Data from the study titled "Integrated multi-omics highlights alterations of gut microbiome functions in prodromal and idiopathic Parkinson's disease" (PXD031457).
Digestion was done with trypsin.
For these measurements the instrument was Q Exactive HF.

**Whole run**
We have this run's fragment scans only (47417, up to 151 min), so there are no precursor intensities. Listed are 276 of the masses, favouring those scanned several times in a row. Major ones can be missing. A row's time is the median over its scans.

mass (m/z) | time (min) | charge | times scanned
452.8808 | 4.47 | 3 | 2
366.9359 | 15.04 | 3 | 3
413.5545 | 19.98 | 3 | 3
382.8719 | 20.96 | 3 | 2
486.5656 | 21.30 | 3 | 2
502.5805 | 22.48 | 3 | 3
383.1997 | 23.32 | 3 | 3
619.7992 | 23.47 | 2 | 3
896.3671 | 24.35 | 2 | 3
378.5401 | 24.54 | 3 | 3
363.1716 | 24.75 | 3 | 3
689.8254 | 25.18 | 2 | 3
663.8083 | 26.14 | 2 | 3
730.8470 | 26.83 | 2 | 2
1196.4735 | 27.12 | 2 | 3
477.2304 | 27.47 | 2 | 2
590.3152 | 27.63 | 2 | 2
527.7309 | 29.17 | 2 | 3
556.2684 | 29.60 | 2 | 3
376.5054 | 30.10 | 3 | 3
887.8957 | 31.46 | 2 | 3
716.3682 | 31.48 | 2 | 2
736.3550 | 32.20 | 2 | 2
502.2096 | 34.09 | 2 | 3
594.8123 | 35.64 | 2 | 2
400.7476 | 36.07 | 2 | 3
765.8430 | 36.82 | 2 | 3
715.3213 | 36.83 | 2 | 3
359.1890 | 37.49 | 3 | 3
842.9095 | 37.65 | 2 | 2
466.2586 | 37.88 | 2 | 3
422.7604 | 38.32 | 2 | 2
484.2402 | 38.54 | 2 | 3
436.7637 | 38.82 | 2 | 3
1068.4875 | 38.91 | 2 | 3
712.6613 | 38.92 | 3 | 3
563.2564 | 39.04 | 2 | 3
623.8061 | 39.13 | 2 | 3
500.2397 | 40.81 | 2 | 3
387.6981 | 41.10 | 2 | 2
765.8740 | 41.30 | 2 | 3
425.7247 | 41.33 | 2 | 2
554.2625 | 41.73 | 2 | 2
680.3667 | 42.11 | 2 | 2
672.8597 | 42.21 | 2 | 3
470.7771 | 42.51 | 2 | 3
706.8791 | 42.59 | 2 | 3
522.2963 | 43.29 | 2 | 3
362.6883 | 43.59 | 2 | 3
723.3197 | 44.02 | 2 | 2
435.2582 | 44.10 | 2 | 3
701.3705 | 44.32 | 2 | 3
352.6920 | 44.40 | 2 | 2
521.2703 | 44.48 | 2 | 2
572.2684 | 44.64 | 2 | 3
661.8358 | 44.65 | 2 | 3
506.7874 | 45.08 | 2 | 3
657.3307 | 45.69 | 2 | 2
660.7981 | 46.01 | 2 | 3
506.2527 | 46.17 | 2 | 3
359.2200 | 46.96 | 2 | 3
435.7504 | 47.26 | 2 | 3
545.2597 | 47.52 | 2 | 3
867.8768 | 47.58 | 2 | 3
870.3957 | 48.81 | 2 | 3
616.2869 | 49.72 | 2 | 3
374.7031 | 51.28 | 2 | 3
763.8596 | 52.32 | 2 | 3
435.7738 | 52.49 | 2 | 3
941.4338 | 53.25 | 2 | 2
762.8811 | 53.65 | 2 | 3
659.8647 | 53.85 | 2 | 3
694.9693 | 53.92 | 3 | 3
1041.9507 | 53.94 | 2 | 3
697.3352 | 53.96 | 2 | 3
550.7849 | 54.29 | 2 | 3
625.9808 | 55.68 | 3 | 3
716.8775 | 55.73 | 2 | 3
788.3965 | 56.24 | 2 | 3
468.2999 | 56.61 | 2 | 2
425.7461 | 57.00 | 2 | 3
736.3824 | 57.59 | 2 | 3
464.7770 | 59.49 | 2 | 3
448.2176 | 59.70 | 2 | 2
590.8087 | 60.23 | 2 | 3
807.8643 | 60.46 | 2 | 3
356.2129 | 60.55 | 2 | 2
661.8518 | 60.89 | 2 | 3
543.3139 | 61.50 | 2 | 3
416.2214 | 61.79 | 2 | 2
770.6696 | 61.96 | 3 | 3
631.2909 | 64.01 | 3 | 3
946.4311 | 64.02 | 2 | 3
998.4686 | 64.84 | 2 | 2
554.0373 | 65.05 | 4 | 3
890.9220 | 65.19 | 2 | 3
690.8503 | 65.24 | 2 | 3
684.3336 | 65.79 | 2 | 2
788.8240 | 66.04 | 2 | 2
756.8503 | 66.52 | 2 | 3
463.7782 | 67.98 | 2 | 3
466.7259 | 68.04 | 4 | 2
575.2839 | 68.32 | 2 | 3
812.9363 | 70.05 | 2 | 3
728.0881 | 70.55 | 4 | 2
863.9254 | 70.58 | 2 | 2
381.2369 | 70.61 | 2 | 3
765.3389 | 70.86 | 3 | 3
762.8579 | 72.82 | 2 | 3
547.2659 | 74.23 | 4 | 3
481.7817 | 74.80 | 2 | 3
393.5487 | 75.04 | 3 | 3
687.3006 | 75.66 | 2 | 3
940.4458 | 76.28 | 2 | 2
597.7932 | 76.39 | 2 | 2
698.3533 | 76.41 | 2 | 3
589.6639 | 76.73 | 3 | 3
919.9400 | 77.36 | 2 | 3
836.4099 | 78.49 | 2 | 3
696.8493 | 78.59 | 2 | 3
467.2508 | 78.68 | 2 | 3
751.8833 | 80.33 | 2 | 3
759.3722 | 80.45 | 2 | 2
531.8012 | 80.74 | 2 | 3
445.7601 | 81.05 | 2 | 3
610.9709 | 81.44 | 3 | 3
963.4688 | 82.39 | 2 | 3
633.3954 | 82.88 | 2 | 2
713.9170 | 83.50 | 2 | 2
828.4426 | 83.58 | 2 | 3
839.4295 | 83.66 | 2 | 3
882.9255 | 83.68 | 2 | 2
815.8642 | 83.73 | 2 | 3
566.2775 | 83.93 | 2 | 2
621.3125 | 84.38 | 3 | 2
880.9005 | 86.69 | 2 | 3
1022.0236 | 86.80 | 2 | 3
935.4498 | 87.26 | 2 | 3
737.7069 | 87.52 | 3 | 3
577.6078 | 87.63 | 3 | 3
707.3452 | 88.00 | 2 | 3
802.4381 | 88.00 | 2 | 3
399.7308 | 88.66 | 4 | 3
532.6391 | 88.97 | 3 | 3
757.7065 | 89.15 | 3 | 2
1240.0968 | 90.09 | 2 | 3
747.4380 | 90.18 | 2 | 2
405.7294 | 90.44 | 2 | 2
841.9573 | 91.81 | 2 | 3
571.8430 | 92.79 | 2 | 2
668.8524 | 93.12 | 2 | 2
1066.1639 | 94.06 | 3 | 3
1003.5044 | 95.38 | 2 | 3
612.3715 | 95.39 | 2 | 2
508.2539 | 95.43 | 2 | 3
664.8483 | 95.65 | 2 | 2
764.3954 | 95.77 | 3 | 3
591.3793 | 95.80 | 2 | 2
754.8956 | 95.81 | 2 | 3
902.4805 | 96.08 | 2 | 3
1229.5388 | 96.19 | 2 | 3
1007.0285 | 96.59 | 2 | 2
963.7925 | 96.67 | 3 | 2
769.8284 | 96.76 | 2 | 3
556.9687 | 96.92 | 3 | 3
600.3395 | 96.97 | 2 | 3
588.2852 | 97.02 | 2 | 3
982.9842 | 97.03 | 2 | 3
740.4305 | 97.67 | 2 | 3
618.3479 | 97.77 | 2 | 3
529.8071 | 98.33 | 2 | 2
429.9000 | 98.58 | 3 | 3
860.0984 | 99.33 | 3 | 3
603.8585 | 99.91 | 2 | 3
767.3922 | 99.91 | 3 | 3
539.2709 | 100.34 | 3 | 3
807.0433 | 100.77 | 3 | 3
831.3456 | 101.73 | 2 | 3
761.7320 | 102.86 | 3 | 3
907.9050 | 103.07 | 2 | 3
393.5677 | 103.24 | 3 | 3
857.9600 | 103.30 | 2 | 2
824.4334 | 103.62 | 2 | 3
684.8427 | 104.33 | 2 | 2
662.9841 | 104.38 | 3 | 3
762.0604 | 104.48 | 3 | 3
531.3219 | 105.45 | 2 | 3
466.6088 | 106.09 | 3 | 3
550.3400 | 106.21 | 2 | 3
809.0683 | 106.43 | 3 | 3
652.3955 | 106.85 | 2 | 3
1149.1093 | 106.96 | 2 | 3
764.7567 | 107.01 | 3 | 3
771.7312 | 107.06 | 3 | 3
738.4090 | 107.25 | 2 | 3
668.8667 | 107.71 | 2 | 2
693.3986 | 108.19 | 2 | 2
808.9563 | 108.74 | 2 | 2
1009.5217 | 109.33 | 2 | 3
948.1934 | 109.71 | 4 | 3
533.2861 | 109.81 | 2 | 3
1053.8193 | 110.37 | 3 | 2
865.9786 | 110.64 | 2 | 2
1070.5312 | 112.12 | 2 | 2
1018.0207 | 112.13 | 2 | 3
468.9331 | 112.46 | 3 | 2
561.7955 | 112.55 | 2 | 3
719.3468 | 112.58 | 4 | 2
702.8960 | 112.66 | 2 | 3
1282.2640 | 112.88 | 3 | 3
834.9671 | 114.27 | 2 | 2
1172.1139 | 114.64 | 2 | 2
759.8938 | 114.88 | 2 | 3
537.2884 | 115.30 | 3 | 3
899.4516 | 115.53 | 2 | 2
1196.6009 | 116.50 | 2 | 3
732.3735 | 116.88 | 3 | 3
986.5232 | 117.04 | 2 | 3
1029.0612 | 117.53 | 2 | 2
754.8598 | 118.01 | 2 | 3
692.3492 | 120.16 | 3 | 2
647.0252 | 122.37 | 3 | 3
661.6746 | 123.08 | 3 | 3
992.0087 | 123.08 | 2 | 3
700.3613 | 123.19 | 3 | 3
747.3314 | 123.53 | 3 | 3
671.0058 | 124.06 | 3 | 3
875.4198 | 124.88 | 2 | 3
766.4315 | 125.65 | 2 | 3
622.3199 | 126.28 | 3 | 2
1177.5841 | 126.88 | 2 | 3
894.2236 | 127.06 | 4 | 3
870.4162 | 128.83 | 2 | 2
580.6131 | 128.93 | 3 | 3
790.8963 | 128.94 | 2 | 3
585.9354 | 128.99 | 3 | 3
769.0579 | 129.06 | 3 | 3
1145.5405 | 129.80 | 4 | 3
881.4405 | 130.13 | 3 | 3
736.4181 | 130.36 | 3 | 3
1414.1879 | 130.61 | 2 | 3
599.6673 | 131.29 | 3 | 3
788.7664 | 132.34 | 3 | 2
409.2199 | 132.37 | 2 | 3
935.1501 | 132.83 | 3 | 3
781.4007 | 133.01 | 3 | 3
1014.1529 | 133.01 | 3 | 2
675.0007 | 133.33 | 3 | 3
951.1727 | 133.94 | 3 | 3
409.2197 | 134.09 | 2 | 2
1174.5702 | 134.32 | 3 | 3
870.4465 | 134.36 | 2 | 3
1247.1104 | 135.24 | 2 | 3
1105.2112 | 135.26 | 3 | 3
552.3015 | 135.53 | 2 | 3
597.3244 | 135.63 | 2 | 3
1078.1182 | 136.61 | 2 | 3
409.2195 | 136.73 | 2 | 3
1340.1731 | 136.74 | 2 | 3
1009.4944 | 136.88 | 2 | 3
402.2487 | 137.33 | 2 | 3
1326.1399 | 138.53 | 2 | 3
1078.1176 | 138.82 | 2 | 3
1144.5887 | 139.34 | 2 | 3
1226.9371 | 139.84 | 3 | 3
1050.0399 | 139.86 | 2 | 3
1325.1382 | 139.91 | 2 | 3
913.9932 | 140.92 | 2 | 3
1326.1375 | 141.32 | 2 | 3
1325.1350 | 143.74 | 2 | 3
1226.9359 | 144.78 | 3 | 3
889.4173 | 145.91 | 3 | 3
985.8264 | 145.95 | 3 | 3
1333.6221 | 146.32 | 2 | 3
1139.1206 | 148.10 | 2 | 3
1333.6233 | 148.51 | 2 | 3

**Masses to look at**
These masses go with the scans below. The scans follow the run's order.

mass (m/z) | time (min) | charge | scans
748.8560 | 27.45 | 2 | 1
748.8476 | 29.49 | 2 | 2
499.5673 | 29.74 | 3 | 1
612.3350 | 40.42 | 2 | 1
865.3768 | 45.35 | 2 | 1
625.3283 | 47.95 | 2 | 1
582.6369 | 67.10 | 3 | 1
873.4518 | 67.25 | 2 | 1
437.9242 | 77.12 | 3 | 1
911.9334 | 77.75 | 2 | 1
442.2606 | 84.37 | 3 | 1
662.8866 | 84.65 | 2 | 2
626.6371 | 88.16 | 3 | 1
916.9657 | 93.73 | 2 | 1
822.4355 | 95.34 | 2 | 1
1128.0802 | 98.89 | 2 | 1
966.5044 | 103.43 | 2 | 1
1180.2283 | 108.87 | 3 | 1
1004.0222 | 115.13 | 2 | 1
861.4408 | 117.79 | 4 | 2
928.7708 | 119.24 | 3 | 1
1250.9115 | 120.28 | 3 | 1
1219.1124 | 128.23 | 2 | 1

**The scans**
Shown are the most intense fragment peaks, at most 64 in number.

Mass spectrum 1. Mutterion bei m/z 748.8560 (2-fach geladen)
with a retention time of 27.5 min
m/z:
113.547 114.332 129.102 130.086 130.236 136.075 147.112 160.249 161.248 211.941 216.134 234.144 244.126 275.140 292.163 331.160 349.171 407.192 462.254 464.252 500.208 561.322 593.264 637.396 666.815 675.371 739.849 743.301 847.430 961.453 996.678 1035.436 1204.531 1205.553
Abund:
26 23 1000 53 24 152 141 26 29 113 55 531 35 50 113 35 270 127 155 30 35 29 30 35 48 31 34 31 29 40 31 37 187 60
Possible sequences:
- YKDQNGDNVIDSK with an M+1 precursor	95%
- YKDQNNDGVIDSK with an M+1 precursor	5%
Assigned peaks (best match):
mz,ion
129.102,y1-H2O
234.144,y2
349.171,y3
1204.531,y11
462.254,y4
136.075,Y immonium
147.112,y1
407.192,b3
292.163,b2
216.134,y2-H2O
130.086,y1-NH3
275.140,b2-NH3
666.815,y12^2+
961.453,y9
331.160,y3-H2O
244.126,KD internal
675.371,y6
561.322,y5

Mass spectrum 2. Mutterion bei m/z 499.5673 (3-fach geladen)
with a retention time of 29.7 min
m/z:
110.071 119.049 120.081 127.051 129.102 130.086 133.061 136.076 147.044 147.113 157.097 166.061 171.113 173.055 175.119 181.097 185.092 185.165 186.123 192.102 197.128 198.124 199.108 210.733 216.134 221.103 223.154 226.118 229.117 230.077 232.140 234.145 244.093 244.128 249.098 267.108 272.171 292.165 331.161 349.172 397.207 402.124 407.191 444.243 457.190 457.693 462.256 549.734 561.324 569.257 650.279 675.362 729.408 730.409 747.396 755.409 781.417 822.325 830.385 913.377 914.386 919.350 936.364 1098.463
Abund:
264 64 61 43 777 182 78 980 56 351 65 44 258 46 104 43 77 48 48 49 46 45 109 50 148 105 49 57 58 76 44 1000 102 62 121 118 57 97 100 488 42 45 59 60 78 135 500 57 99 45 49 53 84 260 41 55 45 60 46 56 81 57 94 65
Possible sequences:
- YKDQN(deam)GDNVIDSK	95%
Assigned peaks:
mz,ion
234.145,y2
136.076,Y immonium
129.102,y1-H2O
462.256,y4
349.172,y3
147.113,y1
130.086,y1-NH3
216.134,y2-H2O
244.093,DQ internal
331.161,y3-H2O
561.324,y5
292.165,b2
936.364,b8
230.077,DN internal
244.128,KD internal
822.325,b7
444.243,y4-H2O
407.191,b3
229.117,ID internal
919.350,b8-NH3
675.362,y6
650.279,b5
173.055,N(deam)G internal
830.385,y8-NH3
402.124,N(deam)GDN internal

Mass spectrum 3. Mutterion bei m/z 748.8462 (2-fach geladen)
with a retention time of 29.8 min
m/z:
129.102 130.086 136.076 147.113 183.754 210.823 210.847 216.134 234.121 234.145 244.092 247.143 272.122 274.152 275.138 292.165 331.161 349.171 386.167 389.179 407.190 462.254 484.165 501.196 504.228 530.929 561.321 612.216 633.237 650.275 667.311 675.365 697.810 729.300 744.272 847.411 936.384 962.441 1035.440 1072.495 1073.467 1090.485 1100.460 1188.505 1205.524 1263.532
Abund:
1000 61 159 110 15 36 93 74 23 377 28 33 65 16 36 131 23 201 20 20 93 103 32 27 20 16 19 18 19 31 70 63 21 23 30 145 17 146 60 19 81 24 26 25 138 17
The same neutral mass as scan 2, at another charge and at about the same time. Shared peaks include scan 2's b3, b5, y1, y2, y3, y4, y5 and y6.
Possible sequences:
- YKDQN(deam)GDNVIDSK	99%
Assigned peaks:
mz,ion
129.102,y1-H2O
234.145,y2
349.171,y3
136.076,Y immonium
962.441,y9
847.411,y8
1205.524,y11
292.165,b2
147.113,y1
462.254,y4
407.190,b3
1073.467,y10-NH3
216.134,y2-H2O
667.311,y12^2+
675.365,y6
130.086,y1-NH3
1035.440,b9
275.138,b2-NH3
650.275,b5
244.092,DQ internal
1188.505,y11-NH3
1090.485,y10
331.161,y3-H2O
389.179,b3-H2O
386.167,GDNV internal
561.321,y5
1072.495,y10-H2O
1263.532,b11
274.152,b2-H2O

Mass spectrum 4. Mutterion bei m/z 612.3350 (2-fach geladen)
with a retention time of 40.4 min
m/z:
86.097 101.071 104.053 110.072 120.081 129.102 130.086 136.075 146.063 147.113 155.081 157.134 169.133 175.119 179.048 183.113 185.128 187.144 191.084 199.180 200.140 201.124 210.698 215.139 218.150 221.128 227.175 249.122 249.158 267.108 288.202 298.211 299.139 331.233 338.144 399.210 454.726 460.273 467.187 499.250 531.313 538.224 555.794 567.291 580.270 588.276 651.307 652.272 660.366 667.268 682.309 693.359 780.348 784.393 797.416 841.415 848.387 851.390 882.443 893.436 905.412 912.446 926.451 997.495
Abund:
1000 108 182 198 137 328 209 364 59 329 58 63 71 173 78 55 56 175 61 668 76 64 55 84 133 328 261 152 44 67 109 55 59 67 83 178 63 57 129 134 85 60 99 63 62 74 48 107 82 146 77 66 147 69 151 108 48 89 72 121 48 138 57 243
Possible sequences:
- LIAEHEAELAK	99%
Assigned peaks:
mz,ion
86.097,L/I immonium
199.180,a2
147.113,y1
129.102,y1-H2O
227.175,b2
997.495,y9
130.086,y1-NH3
110.072,H immonium
399.210,y7^2+
797.416,y7
499.250,y9^2+
218.150,y2
467.187,AEHE internal
893.436,b8
555.794,y10^2+
531.313,y5
338.144,AEH internal
200.140,y2-H2O
267.108,EH internal
331.233,y3
693.359,b6
201.124,y2-NH3
454.726,y8-H2O^2+
157.134,IA-CO internal
926.451,y8
460.273,y4
185.128,IA internal
298.211,b3

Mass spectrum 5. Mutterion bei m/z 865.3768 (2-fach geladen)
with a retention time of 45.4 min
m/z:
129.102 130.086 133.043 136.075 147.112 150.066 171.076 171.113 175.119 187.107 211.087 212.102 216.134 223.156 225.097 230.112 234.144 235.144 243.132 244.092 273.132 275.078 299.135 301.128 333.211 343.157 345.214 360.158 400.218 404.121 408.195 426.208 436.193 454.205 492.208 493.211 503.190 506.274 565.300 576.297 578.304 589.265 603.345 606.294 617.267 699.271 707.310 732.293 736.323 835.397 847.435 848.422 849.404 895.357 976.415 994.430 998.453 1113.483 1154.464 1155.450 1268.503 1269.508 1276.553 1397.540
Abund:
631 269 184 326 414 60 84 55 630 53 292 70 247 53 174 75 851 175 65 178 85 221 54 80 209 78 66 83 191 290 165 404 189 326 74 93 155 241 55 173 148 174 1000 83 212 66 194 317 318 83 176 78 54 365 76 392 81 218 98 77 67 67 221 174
Possible sequences:
- GATSHYDYVC(cam)NEVSK	99%
Assigned peaks:
mz,ion
234.144,y2
129.102,y1-H2O
147.112,y1
426.208,a5
994.430,b9
895.357,b8
454.205,b5
136.075,Y immonium
736.323,y6
732.293,b7
404.121,C(cam)NE internal
130.086,y1-NH3
216.134,y2-H2O
275.078,C(cam)N internal
1276.553,y10
1113.483,y9
617.267,b6
333.211,y3
707.310,y11^2+
436.193,b5-H2O
133.043,C(cam) immonium
244.092,NE internal
1397.540,b12
225.097,SH internal
576.297,y5
503.190,SHYD internal
1154.464,b10
273.132,HY-CO internal
835.397,y7
998.453,y8
301.128,HY internal
976.415,b9-H2O
230.112,b3
212.102,b3-H2O
1269.508,b11 M+1
1268.503,b11
699.271,b12^2+
299.135,b4-H2O
187.107,VS internal

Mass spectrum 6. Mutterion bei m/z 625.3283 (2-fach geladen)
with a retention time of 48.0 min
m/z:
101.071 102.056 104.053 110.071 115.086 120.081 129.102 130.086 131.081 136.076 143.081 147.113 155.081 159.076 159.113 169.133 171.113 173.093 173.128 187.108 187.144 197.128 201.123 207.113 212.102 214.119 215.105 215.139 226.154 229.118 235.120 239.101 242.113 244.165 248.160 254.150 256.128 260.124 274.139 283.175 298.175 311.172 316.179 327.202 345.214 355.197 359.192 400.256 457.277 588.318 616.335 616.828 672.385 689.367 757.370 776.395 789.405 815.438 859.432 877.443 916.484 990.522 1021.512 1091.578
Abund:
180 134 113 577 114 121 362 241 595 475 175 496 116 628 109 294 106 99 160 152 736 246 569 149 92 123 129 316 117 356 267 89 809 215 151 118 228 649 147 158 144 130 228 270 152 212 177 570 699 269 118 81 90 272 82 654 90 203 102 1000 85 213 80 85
Possible sequences:
- SATLTSTMGPGVK	99%
Assigned peaks:
mz,ion
877.443,y9
242.113,b3-H2O
187.144,TL-CO internal
457.277,y5
776.395,y8
260.124,b3
159.076,b2
131.081,a2
400.256,y4
147.113,y1
129.102,y1-H2O
215.139,TL internal
689.367,y7
588.318,y6
197.128,TL-H2O internal
130.086,y1-NH3
990.522,y10
355.197,b4-H2O
311.172,GPGV internal
254.150,PGV internal
155.081,GP internal
104.053,M immonium
859.432,y9-H2O
173.093,AT internal
212.102,GPG internal
1091.578,y11

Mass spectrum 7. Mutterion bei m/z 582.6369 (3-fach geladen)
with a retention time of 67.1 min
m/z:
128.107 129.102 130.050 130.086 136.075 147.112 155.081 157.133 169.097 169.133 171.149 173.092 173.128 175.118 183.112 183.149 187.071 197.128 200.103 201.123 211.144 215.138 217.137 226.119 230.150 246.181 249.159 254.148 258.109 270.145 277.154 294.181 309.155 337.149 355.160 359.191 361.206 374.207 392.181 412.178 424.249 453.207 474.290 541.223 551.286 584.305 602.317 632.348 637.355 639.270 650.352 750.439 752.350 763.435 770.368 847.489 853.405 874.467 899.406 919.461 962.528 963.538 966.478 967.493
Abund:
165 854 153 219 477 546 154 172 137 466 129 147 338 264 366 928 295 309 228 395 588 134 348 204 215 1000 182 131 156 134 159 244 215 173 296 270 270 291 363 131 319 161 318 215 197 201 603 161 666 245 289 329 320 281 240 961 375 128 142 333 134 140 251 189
Possible sequences:
- TKEPGAEGEPLYLDVK	99%
Assigned peaks:
mz,ion
246.181,y2
847.489,y7
129.102,y1-H2O
637.355,y5
602.317,PLYLD internal
147.112,y1
136.075,Y immonium
392.181,YLD internal
750.439,y6
752.350,b8-H2O
424.249,y7^2+
474.290,y4
355.160,EPGA internal
374.207,PLY internal
359.191,b3
361.206,y3
770.368,b8
130.086,y1-NH3
230.150,b2
541.223,PGAEGE internal
226.119,PGA internal
584.305,b6
258.109,GAE internal
899.406,b9

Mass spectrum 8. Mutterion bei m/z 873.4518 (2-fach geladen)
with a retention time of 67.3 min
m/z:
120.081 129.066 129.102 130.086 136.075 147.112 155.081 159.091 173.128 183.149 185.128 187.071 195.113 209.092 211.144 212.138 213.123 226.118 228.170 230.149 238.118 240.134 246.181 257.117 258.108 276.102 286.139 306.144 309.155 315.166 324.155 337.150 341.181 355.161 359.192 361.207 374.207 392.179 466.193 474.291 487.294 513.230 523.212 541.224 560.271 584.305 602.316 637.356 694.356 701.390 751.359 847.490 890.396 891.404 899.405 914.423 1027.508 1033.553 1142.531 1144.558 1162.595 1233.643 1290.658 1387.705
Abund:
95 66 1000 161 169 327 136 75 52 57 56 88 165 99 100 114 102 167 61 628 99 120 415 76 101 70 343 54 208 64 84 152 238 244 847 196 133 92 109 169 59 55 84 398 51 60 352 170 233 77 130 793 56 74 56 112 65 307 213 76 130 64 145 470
The same neutral mass as scan 7, at another charge and at about the same time. The peaks in common include that scan's b6, b9, y1, y2, y3, y4, y5 and y7.
Possible sequences:
- TKEPGAEGEPLYLDVK	99%
Assigned peaks:
mz,ion
129.102,y1-H2O
359.192,b3
847.490,y7
230.149,b2
1387.705,y13
246.181,y2
541.224,PGAEGE internal
602.316,PLYLD internal
147.112,y1
1033.553,y9
355.161,EPGA internal
341.181,b3-H2O
694.356,y13^2+
361.207,y3
637.356,y5
474.291,y4
136.075,Y immonium
226.118,PGA internal
130.086,y1-NH3
1290.658,y12
155.081,PG internal
374.207,PLY internal
1162.595,y10
212.138,b2-H2O
213.123,b2-NH3
258.108,GAE internal
211.144,PL internal
392.179,YLD internal
187.071,EG internal
129.066,GA internal
1233.643,y11
228.170,y2-H2O
584.305,b6
487.294,PLYL internal
183.149,PL-CO internal
899.405,b9

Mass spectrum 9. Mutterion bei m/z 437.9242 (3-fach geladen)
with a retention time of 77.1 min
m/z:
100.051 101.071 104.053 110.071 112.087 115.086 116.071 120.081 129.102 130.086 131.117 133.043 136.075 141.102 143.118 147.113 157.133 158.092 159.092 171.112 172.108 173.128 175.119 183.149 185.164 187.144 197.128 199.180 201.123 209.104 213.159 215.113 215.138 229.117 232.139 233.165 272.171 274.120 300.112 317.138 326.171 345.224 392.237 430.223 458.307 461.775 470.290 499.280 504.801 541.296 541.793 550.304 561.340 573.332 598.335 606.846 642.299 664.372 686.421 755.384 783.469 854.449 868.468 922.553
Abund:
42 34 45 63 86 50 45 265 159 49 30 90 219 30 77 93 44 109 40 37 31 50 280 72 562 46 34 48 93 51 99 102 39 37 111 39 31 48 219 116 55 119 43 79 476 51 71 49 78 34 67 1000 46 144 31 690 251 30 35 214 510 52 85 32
Possible sequences:
- VLC(cam)RPIDLLGR	99%
Assigned peaks:
mz,ion
550.304,y9^2+
606.846,y10^2+
185.164,a2
783.469,y7
458.307,y4
175.119,y1
573.332,y5
345.224,y3
317.138,C(cam)R internal
232.139,y2
158.092,y1-NH3
215.113,y2-NH3
213.159,b2
201.123,ID-CO internal
133.043,C(cam) immonium
112.087,R-NH3 immonium
430.223,LC(cam)R internal
143.118,LG-CO internal
470.290,y8^2+
541.793,y9-NH3^2+
326.171,PID internal
854.449,b7
461.775,y8-NH3^2+
274.120,LC(cam) internal
392.237,y7^2+
229.117,ID internal
171.112,LG internal
686.421,y6
541.296,y9-H2O^2+
922.553,y8-NH3
598.335,y10-NH3^2+

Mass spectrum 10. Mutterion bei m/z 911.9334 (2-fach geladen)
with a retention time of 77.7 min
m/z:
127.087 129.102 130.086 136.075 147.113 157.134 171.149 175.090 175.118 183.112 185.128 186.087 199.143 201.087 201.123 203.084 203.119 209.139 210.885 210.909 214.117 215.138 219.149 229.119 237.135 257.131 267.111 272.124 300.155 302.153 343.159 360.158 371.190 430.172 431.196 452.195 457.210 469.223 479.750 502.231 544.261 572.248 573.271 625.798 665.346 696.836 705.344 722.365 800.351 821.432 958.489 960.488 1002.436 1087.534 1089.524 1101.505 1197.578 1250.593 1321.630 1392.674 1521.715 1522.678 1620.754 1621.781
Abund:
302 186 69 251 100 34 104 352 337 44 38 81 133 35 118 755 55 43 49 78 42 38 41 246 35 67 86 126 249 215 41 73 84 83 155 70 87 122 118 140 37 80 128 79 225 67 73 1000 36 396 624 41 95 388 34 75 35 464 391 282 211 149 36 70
Possible sequences:
- AMVEAAYEHVGPVYMR	99%
Assigned peaks:
mz,ion
722.365,y6
203.084,b2
958.489,y8
1250.593,y10
821.432,y7
1321.630,y11
1087.534,y9
175.090,a2
175.118,y1
1392.674,y12
136.075,Y immonium
300.155,VEA internal
229.119,VE internal
665.346,y5
302.153,b3
1521.715,y13
431.196,b4
502.231,b5
573.271,b6
272.124,EAA internal
469.223,y3
201.123,VE-CO internal
479.750,y8^2+
1002.436,b9
371.190,VEAA internal
430.172,YEH internal
625.798,y10^2+
1101.505,b10
705.344,y6-NH3
360.158,MVE internal
452.195,y3-NH3
696.836,y12^2+
209.139,HV-CO internal
544.261,y9^2+
1620.754,y14
201.087,EA internal
237.135,HV internal

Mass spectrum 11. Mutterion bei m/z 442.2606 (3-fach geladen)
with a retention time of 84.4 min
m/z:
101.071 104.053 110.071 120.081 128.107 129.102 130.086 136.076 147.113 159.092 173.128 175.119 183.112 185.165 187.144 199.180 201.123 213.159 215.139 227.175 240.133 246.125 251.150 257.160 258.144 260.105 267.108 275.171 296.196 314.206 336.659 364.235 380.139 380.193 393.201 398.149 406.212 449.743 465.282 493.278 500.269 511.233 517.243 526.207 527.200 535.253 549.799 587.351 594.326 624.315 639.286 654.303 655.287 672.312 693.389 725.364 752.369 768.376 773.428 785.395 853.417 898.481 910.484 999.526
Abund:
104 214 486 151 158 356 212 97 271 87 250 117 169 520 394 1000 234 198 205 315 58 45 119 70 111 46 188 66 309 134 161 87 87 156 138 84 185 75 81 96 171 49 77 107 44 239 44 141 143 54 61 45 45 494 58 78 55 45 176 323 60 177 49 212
Possible sequences:
- ILVTLLHEMQK	99%
Assigned peaks:
mz,ion
199.180,a2
185.165,LV-CO internal
672.312,y5
110.071,H immonium
187.144,TL-CO internal
129.102,y1-H2O
785.395,y6
227.175,b2
296.196,LVT-H2O internal
147.113,y1
173.128,VT-CO internal
535.253,y4
201.123,VT internal
104.053,M immonium
130.086,y1-NH3
999.526,y8
215.139,TL internal
213.159,LV internal
267.108,HE internal
406.212,y3
898.481,y7
500.269,y8^2+
183.112,VT-H2O internal
336.659,y5^2+
380.193,LHE internal
393.201,y6^2+
314.206,LVT internal
251.150,LH internal
258.144,y2-NH3
526.207,HEMQ internal
101.071,Q immonium
493.278,LLHE internal
380.139,HEM-H2O internal
364.235,LLH internal
398.149,HEM internal
465.282,TLLH internal
517.243,y4-H2O
449.743,y7^2+
257.160,y2-H2O
275.171,y2
511.233,LHEM internal
260.105,MQ internal
654.303,y5-H2O
768.376,y6-NH3
655.287,y5-NH3
549.799,y9^2+

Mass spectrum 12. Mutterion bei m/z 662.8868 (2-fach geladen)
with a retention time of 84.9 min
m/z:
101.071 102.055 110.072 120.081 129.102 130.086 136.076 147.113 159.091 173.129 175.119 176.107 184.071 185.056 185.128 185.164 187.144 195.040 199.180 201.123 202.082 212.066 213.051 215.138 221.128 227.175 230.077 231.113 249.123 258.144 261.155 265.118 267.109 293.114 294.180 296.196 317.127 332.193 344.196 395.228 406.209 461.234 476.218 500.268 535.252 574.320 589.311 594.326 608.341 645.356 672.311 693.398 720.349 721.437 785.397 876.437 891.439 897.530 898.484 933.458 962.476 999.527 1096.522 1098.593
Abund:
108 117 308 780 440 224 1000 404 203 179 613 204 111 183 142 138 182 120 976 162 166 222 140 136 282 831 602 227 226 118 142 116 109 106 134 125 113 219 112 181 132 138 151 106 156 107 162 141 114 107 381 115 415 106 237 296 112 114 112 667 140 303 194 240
The same neutral mass as scan 11, at another charge. The peaks in common include scan 11's y1, y3, y4, y5, y6, y7, y8 and y8^2+.
Possible sequences:
- ILVTLLHEMQK	99%
Assigned peaks:
mz,ion
199.180,a2
227.175,b2
129.102,y1-H2O
147.113,y1
672.311,y5
110.072,H immonium
999.527,y8
1098.593,y9
785.397,y6
130.086,y1-NH3
535.252,y4
406.209,y3
258.144,y2-NH3
102.055,E immonium
898.484,y7
101.071,Q immonium
500.268,y8^2+

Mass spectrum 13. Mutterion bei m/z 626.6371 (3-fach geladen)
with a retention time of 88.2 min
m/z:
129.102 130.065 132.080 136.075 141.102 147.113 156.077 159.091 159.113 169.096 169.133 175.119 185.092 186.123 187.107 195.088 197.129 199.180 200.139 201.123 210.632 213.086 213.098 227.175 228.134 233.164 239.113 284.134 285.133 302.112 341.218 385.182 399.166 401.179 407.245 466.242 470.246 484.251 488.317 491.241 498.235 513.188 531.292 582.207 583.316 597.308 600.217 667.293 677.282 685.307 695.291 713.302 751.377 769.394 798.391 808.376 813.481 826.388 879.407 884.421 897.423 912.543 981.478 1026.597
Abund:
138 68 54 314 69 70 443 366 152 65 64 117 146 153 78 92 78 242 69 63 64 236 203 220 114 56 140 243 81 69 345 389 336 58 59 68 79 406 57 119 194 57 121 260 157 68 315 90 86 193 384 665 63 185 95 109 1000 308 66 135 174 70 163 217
Possible sequences: no peptide assigned

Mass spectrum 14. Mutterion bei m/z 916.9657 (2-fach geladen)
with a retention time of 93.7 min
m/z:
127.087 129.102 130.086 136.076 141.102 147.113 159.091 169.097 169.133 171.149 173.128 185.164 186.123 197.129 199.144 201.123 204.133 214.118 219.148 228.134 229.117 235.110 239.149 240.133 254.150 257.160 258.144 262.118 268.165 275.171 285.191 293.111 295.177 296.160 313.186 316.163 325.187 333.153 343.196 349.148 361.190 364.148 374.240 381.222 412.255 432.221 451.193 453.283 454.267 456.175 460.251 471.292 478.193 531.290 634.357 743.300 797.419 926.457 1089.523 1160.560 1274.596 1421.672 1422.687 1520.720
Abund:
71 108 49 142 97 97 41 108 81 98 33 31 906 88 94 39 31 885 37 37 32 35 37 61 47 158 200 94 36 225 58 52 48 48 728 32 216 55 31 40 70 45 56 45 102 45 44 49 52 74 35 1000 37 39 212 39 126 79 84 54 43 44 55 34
Possible sequences:
- NVVVFNAYEYYPVQK	99%
Assigned peaks:
mz,ion
471.292,y4
186.123,a2
214.118,b2
313.186,b3
275.171,y2
325.187,PVQ internal
634.357,y5
258.144,y2-NH3
257.160,y2-H2O
136.076,Y immonium
797.419,y6
129.102,y1-H2O
412.255,b4
171.149,VV-CO internal
147.113,y1
262.118,FN internal
199.144,VV internal
197.129,PV internal
1089.523,y8
169.133,PV-CO internal
926.457,y7
456.175,YEY internal
285.191,a3
374.240,y3
333.153,FNA internal
1422.687,y11 M+1
1160.560,y9
454.267,y4-NH3
293.111,YE internal
453.283,y4-H2O
130.086,y1-NH3
295.177,b3-H2O
296.160,b3-NH3
432.221,VFNA internal
364.148,AYE internal
1421.672,y11
1274.596,y10
349.148,NAY internal
228.134,VQ internal
478.193,NAYE internal
460.251,VVFN internal
235.110,AY internal

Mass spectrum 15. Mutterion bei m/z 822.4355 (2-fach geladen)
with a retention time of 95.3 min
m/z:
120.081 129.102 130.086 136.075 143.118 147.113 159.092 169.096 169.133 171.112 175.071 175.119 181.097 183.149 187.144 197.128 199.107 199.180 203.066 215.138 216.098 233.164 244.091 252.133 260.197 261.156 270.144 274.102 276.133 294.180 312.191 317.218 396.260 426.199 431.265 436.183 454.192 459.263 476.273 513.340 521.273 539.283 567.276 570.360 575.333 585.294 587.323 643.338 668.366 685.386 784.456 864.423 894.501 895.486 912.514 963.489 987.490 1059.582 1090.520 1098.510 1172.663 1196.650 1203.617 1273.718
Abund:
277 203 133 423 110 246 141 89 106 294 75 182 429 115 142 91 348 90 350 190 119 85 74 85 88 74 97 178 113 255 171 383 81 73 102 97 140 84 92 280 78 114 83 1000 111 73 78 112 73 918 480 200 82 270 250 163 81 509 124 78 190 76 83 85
Possible sequences:
- SDAPTLFQVN(deam)GPVGLK	99%
Assigned peaks:
mz,ion
570.360,y6
685.386,y7
1059.582,y10
784.456,y8
181.097,PT-H2O internal
317.218,y3
203.066,b2
199.107,PT internal
171.112,GL internal
513.340,y5
120.081,F immonium
895.486,y9-NH3
294.180,PTL-H2O internal
912.514,y9
147.113,y1
129.102,y1-H2O
215.138,TL internal
1172.663,y11
274.102,b3
312.191,PTL internal
187.144,TL-CO internal
454.192,b5-H2O
130.086,y1-NH3
276.133,FQ internal
143.118,GL-CO internal
169.133,PV-CO internal
270.144,APT internal
197.128,PV internal
169.096,AP internal
260.197,y2
1273.718,y12
252.133,APT-H2O internal
459.263,PTLF internal
567.276,b6-H2O
175.071,a2
668.366,y7-NH3

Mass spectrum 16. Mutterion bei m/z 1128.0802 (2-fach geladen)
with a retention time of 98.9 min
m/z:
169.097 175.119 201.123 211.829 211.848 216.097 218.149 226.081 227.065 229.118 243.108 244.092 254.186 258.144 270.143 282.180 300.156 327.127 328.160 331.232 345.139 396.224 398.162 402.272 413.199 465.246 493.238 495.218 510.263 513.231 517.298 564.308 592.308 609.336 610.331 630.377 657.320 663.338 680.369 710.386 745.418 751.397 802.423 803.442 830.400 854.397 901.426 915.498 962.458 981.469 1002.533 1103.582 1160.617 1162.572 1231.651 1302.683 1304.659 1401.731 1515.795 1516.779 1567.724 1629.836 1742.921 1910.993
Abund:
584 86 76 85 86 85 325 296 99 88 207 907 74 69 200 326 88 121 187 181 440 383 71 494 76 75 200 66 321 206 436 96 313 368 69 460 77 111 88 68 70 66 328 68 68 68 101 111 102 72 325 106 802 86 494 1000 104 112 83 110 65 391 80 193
Possible sequences:
- NETPAINNVAAGTSLGDIDALAK	99%
Assigned peaks:
mz,ion
1302.683,y14
244.092,b2
1160.617,y12
169.097,PA internal
402.272,y4
1231.651,y13
630.377,y6
345.139,b3
517.298,y5
1629.836,y17
396.224,PAIN internal
609.336,PAINNV internal
802.423,y8
282.180,PAI internal
1002.533,y10
218.149,y2
510.263,PAINN internal
226.081,b2-H2O
513.231,b5
270.143,TPA internal
1910.993,y20
328.160,NNV internal
331.232,y3
327.127,b3-H2O
1401.731,y15
915.498,y9
1103.582,y11
227.065,b2-NH3
300.156,IDA internal
229.118,DI internal
216.097,a2
1515.795,y16
1742.921,y18
201.123,y2-NH3
745.418,y7
258.144,SLG internal
854.397,b8
495.218,b5-H2O

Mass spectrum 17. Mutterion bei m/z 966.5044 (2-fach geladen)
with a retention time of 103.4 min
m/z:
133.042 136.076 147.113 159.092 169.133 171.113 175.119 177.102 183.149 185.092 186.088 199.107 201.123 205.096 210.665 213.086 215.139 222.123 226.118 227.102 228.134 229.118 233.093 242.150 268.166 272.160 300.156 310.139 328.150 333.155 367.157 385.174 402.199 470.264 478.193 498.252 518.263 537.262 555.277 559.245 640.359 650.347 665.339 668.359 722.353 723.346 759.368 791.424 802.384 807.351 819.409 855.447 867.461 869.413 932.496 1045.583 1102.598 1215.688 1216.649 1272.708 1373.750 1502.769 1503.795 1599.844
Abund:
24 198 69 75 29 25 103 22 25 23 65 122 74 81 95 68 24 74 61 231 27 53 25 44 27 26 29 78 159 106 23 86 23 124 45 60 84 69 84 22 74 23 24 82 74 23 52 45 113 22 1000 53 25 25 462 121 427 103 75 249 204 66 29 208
Possible sequences:
- FGQPETGLGIIPGFGGTQR	99%
Assigned peaks:
mz,ion
819.409,y8
932.496,y9
1102.598,y11
1272.708,y13
227.102,PE internal
1599.844,y16
1373.750,y14
328.150,PET internal
199.107,PE-CO internal
1045.583,y10
802.384,y8-NH3
333.155,b3
1215.688,y12
175.119,y1
555.277,PETGLG internal
518.263,y5
205.096,b2
310.139,PET-H2O internal
722.353,y7
1502.769,y15
186.088,GQ internal
226.118,QP internal
498.252,PETGL internal
855.447,y17-H2O^2+
791.424,y16-H2O^2+
268.166,IPG internal
228.134,GLG internal
272.160,TGL internal
869.413,b9-H2O
171.113,GL internal
665.339,y6
177.102,a2
559.245,b5

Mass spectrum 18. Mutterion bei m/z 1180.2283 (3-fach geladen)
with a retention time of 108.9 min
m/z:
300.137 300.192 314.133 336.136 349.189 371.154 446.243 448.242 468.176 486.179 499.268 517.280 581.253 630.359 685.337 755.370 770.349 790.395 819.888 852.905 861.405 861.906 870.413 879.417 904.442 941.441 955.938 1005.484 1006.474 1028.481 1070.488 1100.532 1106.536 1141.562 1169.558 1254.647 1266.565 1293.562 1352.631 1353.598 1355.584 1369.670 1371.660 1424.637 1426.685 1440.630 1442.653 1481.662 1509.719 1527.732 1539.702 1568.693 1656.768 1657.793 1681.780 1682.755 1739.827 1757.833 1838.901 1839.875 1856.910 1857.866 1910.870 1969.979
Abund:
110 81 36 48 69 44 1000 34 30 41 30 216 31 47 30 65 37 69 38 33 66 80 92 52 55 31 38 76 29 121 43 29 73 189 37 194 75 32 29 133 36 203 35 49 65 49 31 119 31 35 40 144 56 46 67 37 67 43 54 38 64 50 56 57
Possible sequences:
- TVVFNTNHDILDGTETVISGASC(cam)TTNC(cam)LAPMAK with an M+1 precursor	99%
Assigned peaks:
mz,ion
446.243,y4
517.280,y5
1369.670,b12
1254.647,b11
1141.562,b10
1568.693,y15
1353.598,y12
1028.481,b9
1481.662,y14
300.137,APM internal
870.413,b16-H2O^2+
300.192,b3
1005.484,y9
1266.565,y11
1106.536,y10
349.189,y3
790.395,y7
1739.827,b16-H2O
1681.780,y16
755.370,b14-H2O^2+
1426.685,b13
1856.910,b17
1969.979,b18
1656.768,b15
904.442,y8
1838.901,b17-H2O
879.417,b16^2+
1424.637,y13
630.359,y6
1757.833,b16
1839.875,b17-NH3
819.888,b15-H2O^2+
1527.732,b14
941.441,y18^2+
1509.719,b14-H2O
685.337,b12^2+
1352.631,b12-NH3

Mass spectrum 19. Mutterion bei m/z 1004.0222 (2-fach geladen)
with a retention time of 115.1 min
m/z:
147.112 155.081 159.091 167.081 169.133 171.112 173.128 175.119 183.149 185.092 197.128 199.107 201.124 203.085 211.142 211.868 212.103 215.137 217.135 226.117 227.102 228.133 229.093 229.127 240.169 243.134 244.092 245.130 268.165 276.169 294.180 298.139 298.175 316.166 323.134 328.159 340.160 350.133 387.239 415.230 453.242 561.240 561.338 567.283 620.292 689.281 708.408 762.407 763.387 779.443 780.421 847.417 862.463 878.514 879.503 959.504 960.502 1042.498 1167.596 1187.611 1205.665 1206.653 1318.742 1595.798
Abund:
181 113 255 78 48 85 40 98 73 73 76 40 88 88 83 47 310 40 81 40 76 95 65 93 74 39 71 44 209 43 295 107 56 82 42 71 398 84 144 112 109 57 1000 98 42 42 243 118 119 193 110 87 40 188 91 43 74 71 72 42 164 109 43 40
Possible sequences:
- SDFPNQINNVVAFPGIFK	99%
Assigned peaks:
mz,ion
561.338,y5
340.160,PNQ internal
294.180,y2
708.408,y6
268.165,PGI internal
779.443,y7
878.514,y8
147.112,y1
1205.665,y11
415.230,VAFP internal
453.242,PNQI internal
567.283,PNQIN internal
350.133,b3
316.166,AFP internal
960.502,y17^2+
328.159,NNV internal
276.169,y2-H2O
1318.742,y12
689.281,b6

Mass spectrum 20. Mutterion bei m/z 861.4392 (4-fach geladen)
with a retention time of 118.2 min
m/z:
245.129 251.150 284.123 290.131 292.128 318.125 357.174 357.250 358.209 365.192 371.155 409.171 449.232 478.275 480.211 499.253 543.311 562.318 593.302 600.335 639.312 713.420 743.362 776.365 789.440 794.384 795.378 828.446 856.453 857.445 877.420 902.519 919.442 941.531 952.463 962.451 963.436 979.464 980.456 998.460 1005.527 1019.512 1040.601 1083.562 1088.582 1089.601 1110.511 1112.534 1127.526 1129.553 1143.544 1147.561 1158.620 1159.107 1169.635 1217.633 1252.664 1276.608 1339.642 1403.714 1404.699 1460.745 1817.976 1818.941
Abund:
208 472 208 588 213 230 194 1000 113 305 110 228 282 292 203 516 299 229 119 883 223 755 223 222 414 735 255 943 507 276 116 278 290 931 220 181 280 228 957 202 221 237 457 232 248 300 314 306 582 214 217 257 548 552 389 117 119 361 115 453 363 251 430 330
Possible sequences:
- LHNLN(deam)SNWFPEGSKPFIYQEVIDLGGEPIK	70%
- LHNLNSN(deam)WFPEGSKPFIYQEVIDLGGEPIK	25%
Assigned peaks (best match):
mz,ion
357.250,y3
980.456,b8
828.446,y8
941.531,y9
600.335,y6
713.420,y7
794.384,b7
1127.526,b9
1158.620,y21^2+
499.253,PEGSK internal
251.150,b2
1040.601,y10
1817.976,y16
1169.635,y11
1110.511,b9-NH3
365.192,b3
543.311,y5
478.275,b4
963.436,b8-NH3
1460.745,y13
776.365,b7-H2O
952.463,a8
292.128,YQ internal
245.129,FP internal
284.123,PEG internal
357.174,QEV internal
962.451,b8-H2O
593.302,b5
358.209,PFI internal
371.155,PEGS internal

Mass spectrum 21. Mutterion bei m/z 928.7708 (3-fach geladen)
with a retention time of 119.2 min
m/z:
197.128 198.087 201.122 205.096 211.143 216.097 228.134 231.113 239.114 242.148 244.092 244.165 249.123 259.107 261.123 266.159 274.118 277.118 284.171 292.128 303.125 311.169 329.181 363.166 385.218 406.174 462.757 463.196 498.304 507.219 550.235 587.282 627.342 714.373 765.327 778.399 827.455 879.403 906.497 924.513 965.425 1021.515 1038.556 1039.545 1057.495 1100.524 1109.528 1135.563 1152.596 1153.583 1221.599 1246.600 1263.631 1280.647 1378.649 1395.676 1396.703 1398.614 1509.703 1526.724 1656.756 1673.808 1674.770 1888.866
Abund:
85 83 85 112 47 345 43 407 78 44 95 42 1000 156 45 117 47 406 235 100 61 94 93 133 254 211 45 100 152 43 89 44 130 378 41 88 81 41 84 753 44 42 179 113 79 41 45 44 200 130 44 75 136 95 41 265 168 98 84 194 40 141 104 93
Possible sequences:
- EFFGSSQLSQFMDQNNPLSEITHK	99%
Assigned peaks:
mz,ion
249.123,a2
924.513,y8
277.118,b2
714.373,y6
216.097,SQ internal
1395.676,y12
385.218,y3
284.171,y2
406.174,b3-H2O
1152.596,y10
1526.724,y13
1038.556,y9
259.107,b2-H2O
498.304,y4
1673.808,y14
1263.631,y11-NH3
363.166,SQF internal
627.342,y5
266.159,y2-H2O
205.096,FG internal
292.128,FGS internal
463.196,b4-H2O
244.092,DQ internal
1280.647,y11
311.169,SQL-H2O internal
1888.866,y16
329.181,SQL internal
550.235,b5-H2O
201.122,LS internal
1509.703,y13-NH3
906.497,y8-H2O
198.087,SQ-H2O internal
827.455,y7
239.114,TH internal
274.118,FGS-H2O internal
211.143,PL internal
462.757,y8^2+
965.425,b9-H2O
242.148,QL internal
1135.563,y10-NH3
1021.515,y9-NH3
765.327,b7-H2O
1100.524,y19-NH3^2+
1378.649,y12-NH3
1656.756,y14-NH3

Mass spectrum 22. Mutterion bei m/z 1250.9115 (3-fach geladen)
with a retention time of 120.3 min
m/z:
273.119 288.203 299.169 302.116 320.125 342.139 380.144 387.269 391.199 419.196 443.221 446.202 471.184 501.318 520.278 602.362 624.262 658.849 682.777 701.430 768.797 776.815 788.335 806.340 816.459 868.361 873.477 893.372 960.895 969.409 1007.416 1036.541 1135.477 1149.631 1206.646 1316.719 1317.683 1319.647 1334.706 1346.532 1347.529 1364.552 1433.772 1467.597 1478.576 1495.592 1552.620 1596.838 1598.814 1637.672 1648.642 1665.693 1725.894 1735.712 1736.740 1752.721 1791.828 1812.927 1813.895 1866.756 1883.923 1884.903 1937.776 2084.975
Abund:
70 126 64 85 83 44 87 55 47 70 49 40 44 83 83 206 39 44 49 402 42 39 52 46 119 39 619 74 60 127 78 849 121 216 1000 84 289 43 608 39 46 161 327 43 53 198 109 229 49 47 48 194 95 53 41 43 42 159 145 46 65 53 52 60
Possible sequences:
- TSMVYSHSNQDNMGLSNASEYVQGLYGDVTNVLR with an M+1 precursor	90%
Assigned peaks:
mz,ion
1206.646,y11
1036.541,y9
873.477,y8
1334.706,y12
701.430,y6
1433.772,y13
1317.683,y12-NH3
1596.838,y14
1149.631,y10
602.362,y5
1495.592,b13
1665.693,b15
1364.552,b12
1812.927,y16
969.409,b18^2+
288.203,y2
1135.477,b10
816.459,y7
1552.620,b14
1725.894,y15
380.144,SEY internal
302.116,b3-H2O
1316.719,y12-H2O
320.125,b3
501.318,y4
1007.416,b9
893.372,b8
273.119,SNA internal
419.196,b4
1883.923,y17
299.169,QGL internal
960.895,b18-NH3^2+
387.269,y3
1735.712,b16-NH3
1478.576,b13-NH3
1937.776,b18
788.335,b7-H2O
682.777,b12^2+
1648.642,b15-NH3
391.199,a4
1347.529,b12-NH3
806.340,b7
1866.756,b17
658.849,y12-H2O^2+
1752.721,b16
1467.597,a13
1346.532,b12-H2O
776.815,b14^2+
868.361,b16-NH3^2+

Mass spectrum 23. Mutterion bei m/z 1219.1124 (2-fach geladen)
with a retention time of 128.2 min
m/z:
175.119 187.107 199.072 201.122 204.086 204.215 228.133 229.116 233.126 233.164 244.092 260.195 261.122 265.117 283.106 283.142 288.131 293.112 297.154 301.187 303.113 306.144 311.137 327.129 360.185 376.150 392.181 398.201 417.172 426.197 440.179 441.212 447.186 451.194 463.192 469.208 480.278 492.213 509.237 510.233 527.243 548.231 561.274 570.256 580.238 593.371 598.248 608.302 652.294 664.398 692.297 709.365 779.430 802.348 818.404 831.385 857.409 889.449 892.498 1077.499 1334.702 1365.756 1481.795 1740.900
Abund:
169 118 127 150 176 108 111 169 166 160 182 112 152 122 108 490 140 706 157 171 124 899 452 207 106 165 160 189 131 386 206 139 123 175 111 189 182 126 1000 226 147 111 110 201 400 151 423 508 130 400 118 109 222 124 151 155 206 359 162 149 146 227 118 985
Possible sequences:
- SAFYEVPYDATTSLLDALGYIK	99%
Assigned peaks:
mz,ion
1740.900,y16
306.144,b3
598.248,b5
664.398,y6
580.238,b5-H2O
1365.756,y13
779.430,y7
440.179,FYE internal
570.256,a5
469.208,b4
480.278,y4
451.194,b4-H2O
376.150,PYD internal
892.498,y8
392.181,YEV internal
593.371,y5
288.131,b3-H2O
441.212,a4
447.186,PYDA internal
260.195,y2
548.231,PYDAT internal

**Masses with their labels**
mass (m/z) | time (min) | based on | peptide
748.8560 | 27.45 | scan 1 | YKDQNGDNVIDSK with an M+1 precursor
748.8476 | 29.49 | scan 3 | YKDQN(deam)GDNVIDSK
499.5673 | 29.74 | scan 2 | YKDQN(deam)GDNVIDSK
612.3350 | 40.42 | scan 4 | LIAEHEAELAK
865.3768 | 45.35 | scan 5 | GATSHYDYVC(cam)NEVSK
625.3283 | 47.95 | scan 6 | SATLTSTMGPGVK
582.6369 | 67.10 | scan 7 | TKEPGAEGEPLYLDVK
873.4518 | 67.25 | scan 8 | TKEPGAEGEPLYLDVK
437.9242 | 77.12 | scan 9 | VLC(cam)RPIDLLGR
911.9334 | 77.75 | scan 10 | AMVEAAYEHVGPVYMR
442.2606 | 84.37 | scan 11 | ILVTLLHEMQK
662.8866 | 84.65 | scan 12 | ILVTLLHEMQK
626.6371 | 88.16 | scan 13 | not assigned
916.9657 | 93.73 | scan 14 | NVVVFNAYEYYPVQK
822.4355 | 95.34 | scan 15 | SDAPTLFQVN(deam)GPVGLK
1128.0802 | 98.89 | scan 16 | NETPAINNVAAGTSLGDIDALAK
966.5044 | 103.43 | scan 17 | FGQPETGLGIIPGFGGTQR
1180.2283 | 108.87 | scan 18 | TVVFNTNHDILDGTETVISGASC(cam)TTNC(cam)LAPMAK with an M+1 precursor
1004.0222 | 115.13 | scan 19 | SDFPNQINNVVAFPGIFK
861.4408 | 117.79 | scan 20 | LHNLN(deam)SNWFPEGSKPFIYQEVIDLGGEPIK (site uncertain)
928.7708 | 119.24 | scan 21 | EFFGSSQLSQFMDQNNPLSEITHK
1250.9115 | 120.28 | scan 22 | TSMVYSHSNQDNMGLSNASEYVQGLYGDVTNVLR with an M+1 precursor
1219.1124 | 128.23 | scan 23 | SAFYEVPYDATTSLLDALGYIK